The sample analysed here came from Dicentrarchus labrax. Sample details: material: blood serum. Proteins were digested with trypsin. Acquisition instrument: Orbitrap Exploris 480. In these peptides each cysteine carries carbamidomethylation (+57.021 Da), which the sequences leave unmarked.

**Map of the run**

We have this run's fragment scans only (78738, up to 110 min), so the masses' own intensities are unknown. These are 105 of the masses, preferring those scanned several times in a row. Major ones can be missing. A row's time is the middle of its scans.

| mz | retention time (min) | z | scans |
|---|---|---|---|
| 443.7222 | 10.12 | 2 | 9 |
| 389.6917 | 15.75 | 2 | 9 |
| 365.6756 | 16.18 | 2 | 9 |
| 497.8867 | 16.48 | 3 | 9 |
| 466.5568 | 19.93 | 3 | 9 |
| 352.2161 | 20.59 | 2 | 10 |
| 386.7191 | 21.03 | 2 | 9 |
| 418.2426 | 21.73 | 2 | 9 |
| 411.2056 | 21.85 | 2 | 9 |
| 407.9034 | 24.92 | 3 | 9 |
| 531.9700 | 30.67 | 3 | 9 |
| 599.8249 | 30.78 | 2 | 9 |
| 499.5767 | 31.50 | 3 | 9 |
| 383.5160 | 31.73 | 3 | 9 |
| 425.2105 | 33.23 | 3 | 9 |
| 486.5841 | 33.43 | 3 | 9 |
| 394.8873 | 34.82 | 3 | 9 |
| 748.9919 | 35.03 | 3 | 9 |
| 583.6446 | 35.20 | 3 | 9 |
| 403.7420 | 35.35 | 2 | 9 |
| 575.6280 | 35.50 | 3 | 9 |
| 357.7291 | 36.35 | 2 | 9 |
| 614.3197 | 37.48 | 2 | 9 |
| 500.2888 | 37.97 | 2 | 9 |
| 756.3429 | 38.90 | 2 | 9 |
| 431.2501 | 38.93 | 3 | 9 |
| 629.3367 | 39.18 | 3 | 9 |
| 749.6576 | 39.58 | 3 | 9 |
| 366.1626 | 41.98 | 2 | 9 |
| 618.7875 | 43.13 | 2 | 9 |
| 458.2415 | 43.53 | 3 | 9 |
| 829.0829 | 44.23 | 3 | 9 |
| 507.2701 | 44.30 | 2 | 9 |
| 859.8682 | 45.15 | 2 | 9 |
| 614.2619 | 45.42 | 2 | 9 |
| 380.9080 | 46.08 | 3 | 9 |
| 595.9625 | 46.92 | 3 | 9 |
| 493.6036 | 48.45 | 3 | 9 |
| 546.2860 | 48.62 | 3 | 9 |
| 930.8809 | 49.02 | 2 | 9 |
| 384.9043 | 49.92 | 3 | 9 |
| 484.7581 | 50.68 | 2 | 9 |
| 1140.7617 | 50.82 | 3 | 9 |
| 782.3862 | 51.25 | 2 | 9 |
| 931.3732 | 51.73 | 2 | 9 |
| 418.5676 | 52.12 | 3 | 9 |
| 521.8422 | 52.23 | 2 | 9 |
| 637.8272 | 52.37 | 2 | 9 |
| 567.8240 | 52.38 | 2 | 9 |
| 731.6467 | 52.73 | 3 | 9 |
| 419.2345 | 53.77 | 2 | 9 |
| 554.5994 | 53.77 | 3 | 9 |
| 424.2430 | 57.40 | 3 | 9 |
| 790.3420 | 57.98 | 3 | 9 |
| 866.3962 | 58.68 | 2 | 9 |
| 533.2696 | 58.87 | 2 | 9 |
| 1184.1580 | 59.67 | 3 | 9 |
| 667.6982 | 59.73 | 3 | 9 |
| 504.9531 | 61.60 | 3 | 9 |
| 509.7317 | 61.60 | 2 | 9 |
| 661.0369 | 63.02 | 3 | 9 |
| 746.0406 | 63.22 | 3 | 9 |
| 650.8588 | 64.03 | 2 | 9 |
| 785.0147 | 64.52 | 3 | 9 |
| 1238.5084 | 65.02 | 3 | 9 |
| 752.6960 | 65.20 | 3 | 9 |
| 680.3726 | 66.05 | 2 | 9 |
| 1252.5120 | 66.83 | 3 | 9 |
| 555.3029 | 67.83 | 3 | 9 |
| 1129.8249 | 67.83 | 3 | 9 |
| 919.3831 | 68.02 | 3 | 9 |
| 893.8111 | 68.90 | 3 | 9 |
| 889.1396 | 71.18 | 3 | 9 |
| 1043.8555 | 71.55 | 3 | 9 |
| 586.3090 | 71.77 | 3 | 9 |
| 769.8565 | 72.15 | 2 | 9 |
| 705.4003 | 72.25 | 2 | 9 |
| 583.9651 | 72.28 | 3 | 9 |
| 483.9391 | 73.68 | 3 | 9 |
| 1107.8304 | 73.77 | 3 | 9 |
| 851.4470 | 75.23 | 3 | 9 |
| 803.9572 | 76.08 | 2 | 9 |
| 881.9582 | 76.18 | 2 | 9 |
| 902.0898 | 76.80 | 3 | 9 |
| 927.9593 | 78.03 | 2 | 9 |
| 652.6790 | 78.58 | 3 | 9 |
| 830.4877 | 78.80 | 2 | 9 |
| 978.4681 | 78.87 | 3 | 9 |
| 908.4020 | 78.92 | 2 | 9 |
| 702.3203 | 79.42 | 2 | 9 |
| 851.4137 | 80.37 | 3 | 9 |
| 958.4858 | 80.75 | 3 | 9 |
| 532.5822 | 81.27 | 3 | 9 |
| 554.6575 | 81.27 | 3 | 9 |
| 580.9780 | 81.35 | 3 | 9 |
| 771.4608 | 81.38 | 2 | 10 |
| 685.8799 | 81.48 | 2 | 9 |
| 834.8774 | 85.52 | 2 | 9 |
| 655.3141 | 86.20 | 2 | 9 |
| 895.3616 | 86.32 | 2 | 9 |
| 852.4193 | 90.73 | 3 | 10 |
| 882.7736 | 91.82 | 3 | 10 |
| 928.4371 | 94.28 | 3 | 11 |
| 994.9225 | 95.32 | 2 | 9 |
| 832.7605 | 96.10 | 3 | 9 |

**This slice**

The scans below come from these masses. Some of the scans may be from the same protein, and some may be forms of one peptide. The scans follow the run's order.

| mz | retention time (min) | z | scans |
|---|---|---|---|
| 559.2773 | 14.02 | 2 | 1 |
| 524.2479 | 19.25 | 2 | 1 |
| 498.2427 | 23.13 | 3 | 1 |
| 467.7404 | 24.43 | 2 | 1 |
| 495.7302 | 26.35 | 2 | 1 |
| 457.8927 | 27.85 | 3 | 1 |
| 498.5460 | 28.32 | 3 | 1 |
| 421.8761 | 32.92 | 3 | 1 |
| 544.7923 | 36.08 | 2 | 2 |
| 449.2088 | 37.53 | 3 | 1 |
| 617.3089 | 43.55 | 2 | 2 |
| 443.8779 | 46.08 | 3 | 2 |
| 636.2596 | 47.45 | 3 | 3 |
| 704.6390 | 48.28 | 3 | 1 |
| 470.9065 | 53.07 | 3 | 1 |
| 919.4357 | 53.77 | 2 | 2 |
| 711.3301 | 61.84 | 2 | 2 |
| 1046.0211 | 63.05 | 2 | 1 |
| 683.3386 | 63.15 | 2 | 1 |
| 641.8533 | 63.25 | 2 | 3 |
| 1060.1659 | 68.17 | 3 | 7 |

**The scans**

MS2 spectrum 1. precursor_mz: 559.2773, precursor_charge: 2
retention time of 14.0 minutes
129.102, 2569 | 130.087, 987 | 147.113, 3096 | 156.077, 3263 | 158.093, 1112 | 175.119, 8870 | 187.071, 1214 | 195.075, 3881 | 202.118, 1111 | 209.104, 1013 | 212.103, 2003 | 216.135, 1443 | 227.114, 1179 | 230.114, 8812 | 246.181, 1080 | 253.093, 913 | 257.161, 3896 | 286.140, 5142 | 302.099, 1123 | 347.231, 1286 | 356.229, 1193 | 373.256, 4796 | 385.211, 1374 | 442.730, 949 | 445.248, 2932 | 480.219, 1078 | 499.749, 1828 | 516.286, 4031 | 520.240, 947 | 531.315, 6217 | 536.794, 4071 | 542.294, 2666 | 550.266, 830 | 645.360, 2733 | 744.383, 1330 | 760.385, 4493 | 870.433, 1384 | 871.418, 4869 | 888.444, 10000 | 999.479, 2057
Interpreted peaks:
147.113: y1
246.181: y2
347.231: y3
531.315: y5
645.360: y6
760.385: y7
888.444: y8
230.114: b2
129.102: y1-H2O
130.087: y1-NH3
870.433: y8-H2O
871.418: y8-NH3
999.479: y9-NH3
499.749: y9-H2O++
212.103: b2-H2O
202.118: a2
286.140: PST internal
385.211: PSTV internal
Sequence: TQQDNPSTVK [99%]

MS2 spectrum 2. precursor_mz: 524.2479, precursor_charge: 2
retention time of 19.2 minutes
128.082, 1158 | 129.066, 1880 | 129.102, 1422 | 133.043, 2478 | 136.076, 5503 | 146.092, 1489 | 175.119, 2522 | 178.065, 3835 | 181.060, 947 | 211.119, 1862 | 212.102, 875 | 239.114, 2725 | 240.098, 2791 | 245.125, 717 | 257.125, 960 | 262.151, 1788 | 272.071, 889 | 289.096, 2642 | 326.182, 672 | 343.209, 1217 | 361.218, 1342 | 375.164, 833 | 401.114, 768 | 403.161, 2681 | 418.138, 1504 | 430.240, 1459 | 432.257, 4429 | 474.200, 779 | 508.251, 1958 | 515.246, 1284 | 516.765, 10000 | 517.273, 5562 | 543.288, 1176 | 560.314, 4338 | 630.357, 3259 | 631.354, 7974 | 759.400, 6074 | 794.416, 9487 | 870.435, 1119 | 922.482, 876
Interpreted peaks:
175.119: y1
343.209: y3
430.240: y4
517.273: y5
630.357: y6
759.400: y7
289.096: b2
418.138: b3
326.182: y3-NH3
870.435: y8-NH3
272.071: b2-NH3
401.114: b3-NH3
133.043: a1
515.246: parent-H2O++
Sequence: CQELSSPAR [99%]

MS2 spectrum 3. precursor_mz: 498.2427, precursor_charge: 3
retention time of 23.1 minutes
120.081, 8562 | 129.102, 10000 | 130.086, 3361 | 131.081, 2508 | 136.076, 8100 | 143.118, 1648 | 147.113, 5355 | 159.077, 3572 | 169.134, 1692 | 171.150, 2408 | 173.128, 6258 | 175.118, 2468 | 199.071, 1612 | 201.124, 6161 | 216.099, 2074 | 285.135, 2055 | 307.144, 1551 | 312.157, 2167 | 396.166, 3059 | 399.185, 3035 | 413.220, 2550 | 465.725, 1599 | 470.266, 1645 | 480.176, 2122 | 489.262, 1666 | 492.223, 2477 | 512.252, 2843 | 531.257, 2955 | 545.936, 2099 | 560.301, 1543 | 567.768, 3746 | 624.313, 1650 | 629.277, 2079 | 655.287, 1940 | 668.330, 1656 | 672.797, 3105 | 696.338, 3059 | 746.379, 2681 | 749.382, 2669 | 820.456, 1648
Interpreted peaks:
147.113: y1
560.301: y5
567.768: y10++
624.313: y11++
696.338: y13++
159.077: b2
129.102: y1-H2O
130.086: y1-NH3
201.124: y2-NH3
629.277: b12-H2O++
131.081: a2
Sequence: TGSLSDEDKLDNAK [90%]

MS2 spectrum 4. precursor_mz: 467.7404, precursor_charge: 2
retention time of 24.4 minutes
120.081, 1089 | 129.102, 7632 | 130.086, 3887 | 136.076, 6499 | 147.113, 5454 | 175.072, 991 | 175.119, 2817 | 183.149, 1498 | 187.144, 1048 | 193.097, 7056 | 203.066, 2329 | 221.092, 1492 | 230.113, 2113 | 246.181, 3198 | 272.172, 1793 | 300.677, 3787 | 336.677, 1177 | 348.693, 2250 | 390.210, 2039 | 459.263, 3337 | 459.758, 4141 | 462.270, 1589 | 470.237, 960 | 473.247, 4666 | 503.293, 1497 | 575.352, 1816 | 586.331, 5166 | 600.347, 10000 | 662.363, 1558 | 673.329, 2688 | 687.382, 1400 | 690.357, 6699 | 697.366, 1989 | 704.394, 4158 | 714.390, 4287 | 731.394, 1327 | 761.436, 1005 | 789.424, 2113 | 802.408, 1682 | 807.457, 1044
Interpreted peaks:
175.119: y1
272.172: y2
473.247: y4
586.331: y5
714.390: y6
221.092: b2
697.366: y6-NH3
348.693: y6-H2O++
193.097: a2
136.076: imm(Y)
Sequence: GYQLSNPR [99%]

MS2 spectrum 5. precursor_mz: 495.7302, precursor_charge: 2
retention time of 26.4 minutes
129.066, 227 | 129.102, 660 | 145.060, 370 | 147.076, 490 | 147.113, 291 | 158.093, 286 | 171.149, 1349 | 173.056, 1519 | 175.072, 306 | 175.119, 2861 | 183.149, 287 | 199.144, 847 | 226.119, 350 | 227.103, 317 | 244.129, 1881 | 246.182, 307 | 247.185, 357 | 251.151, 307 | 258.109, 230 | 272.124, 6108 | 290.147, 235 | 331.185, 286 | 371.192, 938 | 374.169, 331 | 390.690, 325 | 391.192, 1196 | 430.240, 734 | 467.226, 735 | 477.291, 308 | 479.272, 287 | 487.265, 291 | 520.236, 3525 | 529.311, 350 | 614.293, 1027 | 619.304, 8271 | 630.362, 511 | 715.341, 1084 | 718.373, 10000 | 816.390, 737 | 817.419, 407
Interpreted peaks:
175.119: y1
467.226: y3
614.293: y4
715.341: y5
816.390: y6
175.072: b2
158.093: y1-NH3
258.109: b3-H2O
147.076: a2
Sequence: SSTTFYER [99%]
Probably mixed in: DGVVVETDR (2+, m/z 495.25): b2 173.056, b3 272.124, y2 290.147, b4 371.192, y3 391.192, y4 520.236, y5 619.304, y6 718.373

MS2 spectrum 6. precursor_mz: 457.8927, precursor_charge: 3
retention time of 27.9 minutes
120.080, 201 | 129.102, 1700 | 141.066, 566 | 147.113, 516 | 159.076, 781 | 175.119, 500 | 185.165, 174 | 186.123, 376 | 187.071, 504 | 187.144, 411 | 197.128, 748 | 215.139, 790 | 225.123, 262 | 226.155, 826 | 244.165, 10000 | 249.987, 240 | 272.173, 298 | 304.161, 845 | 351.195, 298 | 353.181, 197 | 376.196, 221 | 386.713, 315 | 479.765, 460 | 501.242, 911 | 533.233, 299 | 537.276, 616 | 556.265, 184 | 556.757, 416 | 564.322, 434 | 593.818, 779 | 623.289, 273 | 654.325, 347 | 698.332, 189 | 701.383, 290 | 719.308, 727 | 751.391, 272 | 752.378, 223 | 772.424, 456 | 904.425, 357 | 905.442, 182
Interpreted peaks:
175.119: y1
304.161: y2
533.233: y4
719.308: y5
904.425: y7
501.242: y8++
556.265: y9-H2O++
556.757: y9-NH3++
225.123: b2-H2O
353.181: b3-H2O
215.139: a2
Sequence: ELQPGKWNDER [99%]

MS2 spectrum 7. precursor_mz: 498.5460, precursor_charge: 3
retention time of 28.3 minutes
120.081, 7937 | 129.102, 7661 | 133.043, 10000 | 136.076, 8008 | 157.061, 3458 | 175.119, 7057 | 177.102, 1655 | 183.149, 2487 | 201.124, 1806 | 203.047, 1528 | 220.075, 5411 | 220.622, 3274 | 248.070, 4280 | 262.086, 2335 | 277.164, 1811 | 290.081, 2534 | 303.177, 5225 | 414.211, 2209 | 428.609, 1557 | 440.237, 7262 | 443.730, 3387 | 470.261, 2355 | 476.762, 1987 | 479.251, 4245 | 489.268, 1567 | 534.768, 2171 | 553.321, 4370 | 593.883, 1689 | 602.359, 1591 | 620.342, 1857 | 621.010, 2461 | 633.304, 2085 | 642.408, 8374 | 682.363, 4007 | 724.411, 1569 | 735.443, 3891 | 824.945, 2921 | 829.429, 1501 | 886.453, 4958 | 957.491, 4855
Interpreted peaks:
175.119: y1
303.177: y3
440.237: y4
220.622: y4++
553.321: y5
277.164: y5++
682.363: y6
829.429: y7
886.453: y8
443.730: y8++
957.491: y9
479.251: y9++
248.070: b2
534.768: y10-H2O++
133.043: a1
220.075: a2
262.086: CE-CO internal
290.081: CE internal
120.081: imm(F)
Sequence: CSCEAGFELHGAR [99%]

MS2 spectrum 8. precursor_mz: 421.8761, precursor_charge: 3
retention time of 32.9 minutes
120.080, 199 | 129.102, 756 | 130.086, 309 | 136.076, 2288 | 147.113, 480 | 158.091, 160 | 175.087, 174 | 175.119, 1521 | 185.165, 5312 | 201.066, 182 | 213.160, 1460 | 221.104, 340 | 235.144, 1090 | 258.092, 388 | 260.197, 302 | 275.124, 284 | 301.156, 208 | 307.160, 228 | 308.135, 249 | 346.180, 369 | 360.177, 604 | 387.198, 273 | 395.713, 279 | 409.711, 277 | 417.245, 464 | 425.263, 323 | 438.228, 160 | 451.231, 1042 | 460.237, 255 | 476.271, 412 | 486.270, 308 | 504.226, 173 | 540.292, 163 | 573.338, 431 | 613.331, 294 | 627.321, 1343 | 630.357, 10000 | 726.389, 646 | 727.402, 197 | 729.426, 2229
Interpreted peaks:
175.119: y1
425.263: y3
540.292: y4
627.321: y5
726.389: y6
158.091: y1-NH3
235.144: a2
136.076: imm(Y)
Sequence: YVGSMVSDIHR [99%]

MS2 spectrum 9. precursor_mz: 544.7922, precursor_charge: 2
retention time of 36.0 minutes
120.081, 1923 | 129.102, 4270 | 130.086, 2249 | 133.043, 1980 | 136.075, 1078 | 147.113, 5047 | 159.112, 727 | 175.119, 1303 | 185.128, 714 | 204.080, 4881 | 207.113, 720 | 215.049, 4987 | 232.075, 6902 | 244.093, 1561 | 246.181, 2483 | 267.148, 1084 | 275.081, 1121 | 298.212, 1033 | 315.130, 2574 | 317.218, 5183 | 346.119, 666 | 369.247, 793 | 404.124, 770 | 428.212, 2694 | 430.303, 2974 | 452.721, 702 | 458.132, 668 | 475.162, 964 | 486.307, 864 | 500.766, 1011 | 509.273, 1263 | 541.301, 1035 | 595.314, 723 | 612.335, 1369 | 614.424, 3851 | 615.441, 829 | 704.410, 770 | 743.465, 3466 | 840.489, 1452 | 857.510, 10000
Interpreted peaks:
147.113: y1
246.181: y2
317.218: y3
430.303: y4
614.424: y6
743.465: y7
857.510: y8
509.273: y9++
232.075: b2
346.119: b3
475.162: b4
129.102: y1-H2O
130.086: y1-NH3
840.489: y8-NH3
500.766: y9-NH3++
458.132: b4-NH3
204.080: a2
185.128: AL internal
244.093: NE internal
275.081: CN internal
298.212: ALI internal
315.130: NEA internal
369.247: ALIA internal
404.124: CNE internal
428.212: NEAL internal
133.043: imm(C(cam))
Sequence: ACNEALIAVK [99%]

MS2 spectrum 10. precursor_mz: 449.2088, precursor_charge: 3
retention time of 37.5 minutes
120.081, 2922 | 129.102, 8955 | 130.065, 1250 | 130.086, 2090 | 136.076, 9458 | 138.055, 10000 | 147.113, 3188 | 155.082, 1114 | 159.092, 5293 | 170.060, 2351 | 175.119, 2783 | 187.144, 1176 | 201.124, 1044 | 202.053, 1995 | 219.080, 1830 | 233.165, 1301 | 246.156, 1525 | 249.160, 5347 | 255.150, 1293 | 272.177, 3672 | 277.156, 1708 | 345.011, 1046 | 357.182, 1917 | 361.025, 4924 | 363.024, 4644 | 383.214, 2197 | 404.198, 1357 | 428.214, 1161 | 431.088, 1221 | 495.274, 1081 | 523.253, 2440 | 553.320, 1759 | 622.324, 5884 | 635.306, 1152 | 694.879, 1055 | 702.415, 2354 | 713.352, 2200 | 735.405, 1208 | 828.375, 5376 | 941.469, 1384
Interpreted peaks:
175.119: y1
246.156: y2
383.214: y3
553.320: y5
713.352: y6
357.182: y6++
828.375: y7
941.469: y8
219.080: b2
155.082: b2-CH4SO
159.092: imm(W)
Sequence: AM(+15.99)WIDCGIHAR [99%]

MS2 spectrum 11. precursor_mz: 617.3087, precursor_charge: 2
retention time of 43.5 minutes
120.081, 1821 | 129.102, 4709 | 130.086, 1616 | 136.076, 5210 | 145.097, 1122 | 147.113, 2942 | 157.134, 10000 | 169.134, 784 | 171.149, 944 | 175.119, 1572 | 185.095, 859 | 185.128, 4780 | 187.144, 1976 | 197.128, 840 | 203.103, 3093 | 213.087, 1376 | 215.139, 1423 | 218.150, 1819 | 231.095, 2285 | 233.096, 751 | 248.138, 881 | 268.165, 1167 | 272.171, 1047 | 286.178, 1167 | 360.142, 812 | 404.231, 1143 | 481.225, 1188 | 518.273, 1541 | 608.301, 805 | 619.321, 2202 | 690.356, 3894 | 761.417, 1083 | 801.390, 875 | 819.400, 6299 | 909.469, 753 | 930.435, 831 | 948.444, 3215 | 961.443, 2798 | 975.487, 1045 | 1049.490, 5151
Interpreted peaks:
147.113: y1
218.150: y2
404.231: y3
518.273: y4
619.321: y5
690.356: y6
819.400: y7
948.444: y8
1049.490: y9
185.128: b2
286.178: b3
129.102: y1-H2O
130.086: y1-NH3
801.390: y7-H2O
930.435: y8-H2O
268.165: b3-H2O
157.134: a2
608.301: parent-H2O++
187.144: LT-CO internal
197.128: LT-H2O internal
215.139: LT internal
360.142: TEE internal
Sequence: ALTEEATNWAK [99%]

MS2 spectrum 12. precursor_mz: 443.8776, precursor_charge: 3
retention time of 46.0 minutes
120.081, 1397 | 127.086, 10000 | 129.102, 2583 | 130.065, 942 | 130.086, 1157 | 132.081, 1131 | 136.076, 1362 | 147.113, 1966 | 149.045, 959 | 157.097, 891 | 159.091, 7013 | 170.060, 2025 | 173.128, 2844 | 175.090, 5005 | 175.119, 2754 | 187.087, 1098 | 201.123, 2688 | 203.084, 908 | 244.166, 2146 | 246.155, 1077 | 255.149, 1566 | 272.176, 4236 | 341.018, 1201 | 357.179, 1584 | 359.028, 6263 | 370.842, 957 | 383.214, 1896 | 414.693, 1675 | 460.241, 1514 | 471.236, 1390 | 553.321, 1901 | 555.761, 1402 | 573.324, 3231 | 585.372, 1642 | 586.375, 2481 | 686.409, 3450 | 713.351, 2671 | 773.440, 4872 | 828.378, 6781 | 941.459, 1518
Compared with scan 10, the neutral mass is about 15.99 Da lighter. Recurring here: that scan's y1, y2, y3, y5, y6, y6++, y7 and y8. Shifted by that mass: that scan's b2 to 203.084.
Interpreted peaks:
175.119: y1
246.155: y2
383.214: y3
553.321: y5
713.351: y6
357.179: y6++
828.378: y7
414.693: y7++
941.459: y8
471.236: y8++
203.084: b2
555.761: y9-NH3++
175.090: a2
159.091: imm(W)
Sequence: AMWIDCGIHAR [99%]

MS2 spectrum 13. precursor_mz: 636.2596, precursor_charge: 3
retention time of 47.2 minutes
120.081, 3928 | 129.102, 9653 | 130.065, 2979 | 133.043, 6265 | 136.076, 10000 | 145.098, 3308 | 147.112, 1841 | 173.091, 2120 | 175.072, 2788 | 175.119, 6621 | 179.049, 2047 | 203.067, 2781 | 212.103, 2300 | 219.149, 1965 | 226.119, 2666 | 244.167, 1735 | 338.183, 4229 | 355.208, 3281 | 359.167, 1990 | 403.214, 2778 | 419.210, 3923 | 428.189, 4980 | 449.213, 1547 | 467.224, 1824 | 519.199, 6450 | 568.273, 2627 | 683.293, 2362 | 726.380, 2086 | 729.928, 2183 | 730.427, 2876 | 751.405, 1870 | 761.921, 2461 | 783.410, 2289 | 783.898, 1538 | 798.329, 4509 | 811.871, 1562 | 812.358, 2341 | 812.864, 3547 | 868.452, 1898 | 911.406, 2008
Interpreted peaks: nothing assigned
Sequence: not identified

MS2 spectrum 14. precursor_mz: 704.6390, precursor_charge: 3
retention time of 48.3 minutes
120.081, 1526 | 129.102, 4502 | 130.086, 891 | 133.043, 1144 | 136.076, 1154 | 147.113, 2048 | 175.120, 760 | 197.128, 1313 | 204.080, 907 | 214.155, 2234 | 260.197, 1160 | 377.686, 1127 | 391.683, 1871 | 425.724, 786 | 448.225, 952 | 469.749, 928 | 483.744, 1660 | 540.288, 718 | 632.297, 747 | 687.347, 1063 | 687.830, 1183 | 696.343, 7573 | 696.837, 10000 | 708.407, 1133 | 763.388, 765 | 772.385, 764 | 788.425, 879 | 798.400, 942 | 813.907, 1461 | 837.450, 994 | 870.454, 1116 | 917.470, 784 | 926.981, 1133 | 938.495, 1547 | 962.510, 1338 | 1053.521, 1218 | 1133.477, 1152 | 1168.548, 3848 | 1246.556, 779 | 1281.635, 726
Interpreted peaks:
147.113: y1
129.102: y1-H2O
130.086: y1-NH3
133.043: a1
204.080: a2
120.081: imm(F)
136.076: imm(Y)
Sequence: CACFEGFYGEKCEQVVK selected as M+1 [60%]; else LEPQHMREM(+15.99)VDCMYEK [10%]; else something else [30%]
Different peptides fit this precursor.

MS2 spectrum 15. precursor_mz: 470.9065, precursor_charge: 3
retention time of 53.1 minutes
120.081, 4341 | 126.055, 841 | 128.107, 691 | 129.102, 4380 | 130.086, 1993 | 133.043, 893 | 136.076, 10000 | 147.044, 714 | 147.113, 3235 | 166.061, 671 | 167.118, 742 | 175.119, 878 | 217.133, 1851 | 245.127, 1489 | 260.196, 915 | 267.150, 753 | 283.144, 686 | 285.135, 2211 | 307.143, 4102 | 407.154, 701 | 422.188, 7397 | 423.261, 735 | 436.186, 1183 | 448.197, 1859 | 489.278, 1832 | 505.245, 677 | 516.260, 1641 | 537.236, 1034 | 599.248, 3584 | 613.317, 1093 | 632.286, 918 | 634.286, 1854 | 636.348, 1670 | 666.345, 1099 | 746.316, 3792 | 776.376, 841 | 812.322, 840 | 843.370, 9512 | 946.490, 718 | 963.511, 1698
Interpreted peaks:
147.113: y1
260.196: y2
423.261: y3
666.345: y5
963.511: y8
448.197: b3
632.286: b5
129.102: y1-H2O
130.086: y1-NH3
946.490: y8-NH3
283.144: a2
407.154: NEY internal
120.081: imm(F)
136.076: imm(Y)
Sequence: YFHPSINEYLK [99%]
Probably mixed in: MRLDPYFSQVR (3+, m/z 471.24): y1 175.119, y4 489.278, b4 516.260, y5 636.348, b6 776.376

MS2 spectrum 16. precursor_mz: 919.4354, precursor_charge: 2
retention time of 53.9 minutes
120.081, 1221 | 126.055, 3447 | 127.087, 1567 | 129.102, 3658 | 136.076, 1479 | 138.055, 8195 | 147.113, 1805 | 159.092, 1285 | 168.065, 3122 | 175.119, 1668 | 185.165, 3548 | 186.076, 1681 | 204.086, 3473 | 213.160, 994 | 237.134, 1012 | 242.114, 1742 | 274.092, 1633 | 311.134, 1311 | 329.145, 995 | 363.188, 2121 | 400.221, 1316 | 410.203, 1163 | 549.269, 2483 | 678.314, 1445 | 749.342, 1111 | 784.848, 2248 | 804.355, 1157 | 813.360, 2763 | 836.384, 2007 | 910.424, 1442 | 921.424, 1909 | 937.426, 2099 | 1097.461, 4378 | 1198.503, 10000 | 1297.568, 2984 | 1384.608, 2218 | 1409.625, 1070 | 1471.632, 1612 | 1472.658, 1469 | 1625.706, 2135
Interpreted peaks:
147.113: y1
363.188: y3
549.269: y4
678.314: y5
749.342: y6
836.384: y7
937.426: y8
1097.461: y9
1198.503: y10
1297.568: y11
1384.608: y12
1471.632: y13
784.848: y14++
1625.706: y15
813.360: y15++
213.160: b2
129.102: y1-H2O
804.355: y15-H2O++
185.165: a2
910.424: parent-H2O++
242.114: GPS internal
329.145: GPSS internal
159.092: imm(W)
Sequence: LVGPSSVTCTSAEWSEK [99%]

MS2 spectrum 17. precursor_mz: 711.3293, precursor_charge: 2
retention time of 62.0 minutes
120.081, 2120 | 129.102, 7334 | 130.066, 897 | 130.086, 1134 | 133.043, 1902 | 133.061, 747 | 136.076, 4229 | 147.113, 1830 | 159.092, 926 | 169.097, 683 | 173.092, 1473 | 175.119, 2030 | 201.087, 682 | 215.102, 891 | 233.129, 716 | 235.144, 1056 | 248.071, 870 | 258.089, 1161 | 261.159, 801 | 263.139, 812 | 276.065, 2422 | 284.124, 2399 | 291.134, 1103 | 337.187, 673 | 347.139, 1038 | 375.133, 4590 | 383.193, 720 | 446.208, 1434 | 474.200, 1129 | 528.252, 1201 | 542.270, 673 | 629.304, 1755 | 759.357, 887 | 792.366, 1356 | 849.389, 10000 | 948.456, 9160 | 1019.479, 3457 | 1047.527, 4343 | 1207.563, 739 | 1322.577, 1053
Interpreted peaks:
175.119: y1
948.456: y8
1047.527: y9
1207.563: y10
1322.577: y11
215.102: b2
375.133: b3
474.200: b4
347.139: a3
446.208: a4
133.043: imm(C(cam))
Sequence: VDCVTCDGLINR [90%]

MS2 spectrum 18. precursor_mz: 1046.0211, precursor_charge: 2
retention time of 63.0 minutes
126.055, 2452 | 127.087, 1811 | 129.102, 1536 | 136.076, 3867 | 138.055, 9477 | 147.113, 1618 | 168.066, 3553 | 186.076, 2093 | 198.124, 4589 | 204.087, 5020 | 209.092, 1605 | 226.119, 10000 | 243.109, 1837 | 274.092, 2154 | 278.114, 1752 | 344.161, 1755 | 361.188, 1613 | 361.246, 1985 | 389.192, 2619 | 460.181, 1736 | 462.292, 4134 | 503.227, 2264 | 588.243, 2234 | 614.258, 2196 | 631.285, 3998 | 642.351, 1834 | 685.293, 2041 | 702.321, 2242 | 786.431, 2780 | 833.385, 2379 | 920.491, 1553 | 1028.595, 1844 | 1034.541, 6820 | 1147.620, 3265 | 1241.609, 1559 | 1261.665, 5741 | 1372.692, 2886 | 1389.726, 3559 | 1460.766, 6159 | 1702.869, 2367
Interpreted peaks: nothing assigned
Sequence: unidentified

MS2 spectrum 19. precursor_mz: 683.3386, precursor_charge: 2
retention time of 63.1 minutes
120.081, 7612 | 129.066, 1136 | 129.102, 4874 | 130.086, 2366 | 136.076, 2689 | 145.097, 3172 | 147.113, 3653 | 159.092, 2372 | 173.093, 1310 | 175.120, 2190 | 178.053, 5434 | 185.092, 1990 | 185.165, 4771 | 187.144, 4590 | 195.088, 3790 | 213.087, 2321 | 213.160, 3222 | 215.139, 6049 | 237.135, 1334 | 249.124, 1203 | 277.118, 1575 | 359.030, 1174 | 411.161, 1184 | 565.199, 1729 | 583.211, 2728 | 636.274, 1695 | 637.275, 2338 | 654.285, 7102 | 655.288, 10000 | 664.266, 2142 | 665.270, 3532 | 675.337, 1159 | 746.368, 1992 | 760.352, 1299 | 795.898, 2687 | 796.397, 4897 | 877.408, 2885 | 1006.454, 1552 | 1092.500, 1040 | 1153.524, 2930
Interpreted peaks:
147.113: y1
675.337: y6
746.368: y7
877.408: y8
1006.454: y9
1153.524: y10
213.160: b2
129.102: y1-H2O
130.086: y1-NH3
185.165: a2
120.081: imm(F)
Sequence: VLFEMAEEAAQK [99%]

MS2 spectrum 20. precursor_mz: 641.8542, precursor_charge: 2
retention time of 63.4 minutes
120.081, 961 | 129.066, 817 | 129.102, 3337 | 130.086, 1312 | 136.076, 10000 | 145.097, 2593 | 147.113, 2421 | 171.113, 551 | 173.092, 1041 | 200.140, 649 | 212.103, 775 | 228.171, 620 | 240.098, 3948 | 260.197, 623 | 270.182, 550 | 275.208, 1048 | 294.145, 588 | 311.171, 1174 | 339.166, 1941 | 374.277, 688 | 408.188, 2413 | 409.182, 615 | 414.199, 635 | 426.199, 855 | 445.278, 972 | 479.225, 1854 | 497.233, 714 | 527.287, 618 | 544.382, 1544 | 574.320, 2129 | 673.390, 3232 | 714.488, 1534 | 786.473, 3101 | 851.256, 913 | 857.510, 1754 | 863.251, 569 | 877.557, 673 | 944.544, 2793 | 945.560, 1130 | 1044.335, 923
Interpreted peaks: nothing assigned
Sequence: unassigned

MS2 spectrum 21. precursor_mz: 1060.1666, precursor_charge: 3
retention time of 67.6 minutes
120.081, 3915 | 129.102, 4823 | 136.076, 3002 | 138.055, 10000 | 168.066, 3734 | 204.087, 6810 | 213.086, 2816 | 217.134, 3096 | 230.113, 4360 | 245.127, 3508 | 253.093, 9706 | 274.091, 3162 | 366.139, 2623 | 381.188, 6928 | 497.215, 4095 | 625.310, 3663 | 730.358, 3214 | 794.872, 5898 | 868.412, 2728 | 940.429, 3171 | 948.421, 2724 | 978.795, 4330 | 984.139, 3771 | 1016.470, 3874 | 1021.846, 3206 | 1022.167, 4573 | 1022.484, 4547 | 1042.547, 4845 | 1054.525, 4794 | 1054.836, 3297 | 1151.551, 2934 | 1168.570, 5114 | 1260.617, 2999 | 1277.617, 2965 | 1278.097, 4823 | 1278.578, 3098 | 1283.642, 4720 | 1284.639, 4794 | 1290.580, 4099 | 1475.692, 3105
Interpreted peaks: nothing assigned
Sequence: unassigned

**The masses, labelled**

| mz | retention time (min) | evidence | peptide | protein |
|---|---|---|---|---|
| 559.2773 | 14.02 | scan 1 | TQQDNPSTVK | cpb2 |
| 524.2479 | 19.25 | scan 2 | CQELSSPAR | sele |
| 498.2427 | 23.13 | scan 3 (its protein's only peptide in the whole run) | TGSLSDEDKLDNAK | Plastin-3 (A0A8C4F0W4) (rests on one peptide) |
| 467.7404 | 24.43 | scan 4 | GYQLSNPR | sele |
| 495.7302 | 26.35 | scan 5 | SSTTFYER | cpb2 |
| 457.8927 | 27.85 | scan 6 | ELQPGKWNDER | sele |
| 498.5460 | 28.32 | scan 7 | CSCEAGFELHGAR | sele |
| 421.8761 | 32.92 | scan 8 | YVGSMVSDIHR | Fructose-1,6-bisphosphatase isozyme 2 (A0A8C4I3W4) |
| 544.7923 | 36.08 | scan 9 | ACNEALIAVK | cpb2 |
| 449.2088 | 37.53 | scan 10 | AM(+15.99)WIDCGIHAR | cpb2 |
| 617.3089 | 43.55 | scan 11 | ALTEEATNWAK | sele |
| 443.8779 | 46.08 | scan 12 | AMWIDCGIHAR | cpb2 |
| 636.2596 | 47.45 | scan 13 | unknown | - |
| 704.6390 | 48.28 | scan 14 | CACFEGFYGEKCEQVVK selected as M+1 (uncertain) | sele, if the peptide is right |
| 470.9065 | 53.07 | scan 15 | YFHPSINEYLK | Fructose-1,6-bisphosphatase isozyme 2 (A0A8C4I3W4) |
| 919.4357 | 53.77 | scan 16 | LVGPSSVTCTSAEWSEK | sele |
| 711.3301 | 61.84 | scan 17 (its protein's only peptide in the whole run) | VDCVTCDGLINR | kcnn4 (rests on one peptide) |
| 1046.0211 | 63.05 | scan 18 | unknown | - |
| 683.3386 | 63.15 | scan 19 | VLFEMAEEAAQK | cpb2 |
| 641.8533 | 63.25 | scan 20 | unknown | - |
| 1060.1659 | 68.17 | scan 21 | unknown | - |

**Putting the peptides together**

- Scans 1, 5, 9, 10, 12 and 19: 5 peptides of Carboxypeptidase B2 (plasma) (cpb2, A0A8C4NRF0). These scans cover residues 117-124, 138-147, 175-185, 333-344 and 404-413 of its 433 residues.
- Scans 2, 4, 6, 7, 11 and 16: 6 peptides of Selectin E (sele, A0A8P4KNF1). These scans cover residues 117-127, 153-163, 249-256, 278-286, 379-395 and 432-444 of its 654 residues. Scan 14 may belong here too.
- Scans 8 and 15: 2 peptides of Fructose-1,6-bisphosphatase isozyme 2 (A0A8C4I3W4). These scans cover residues 232-242 and 258-268 of its 349 residues.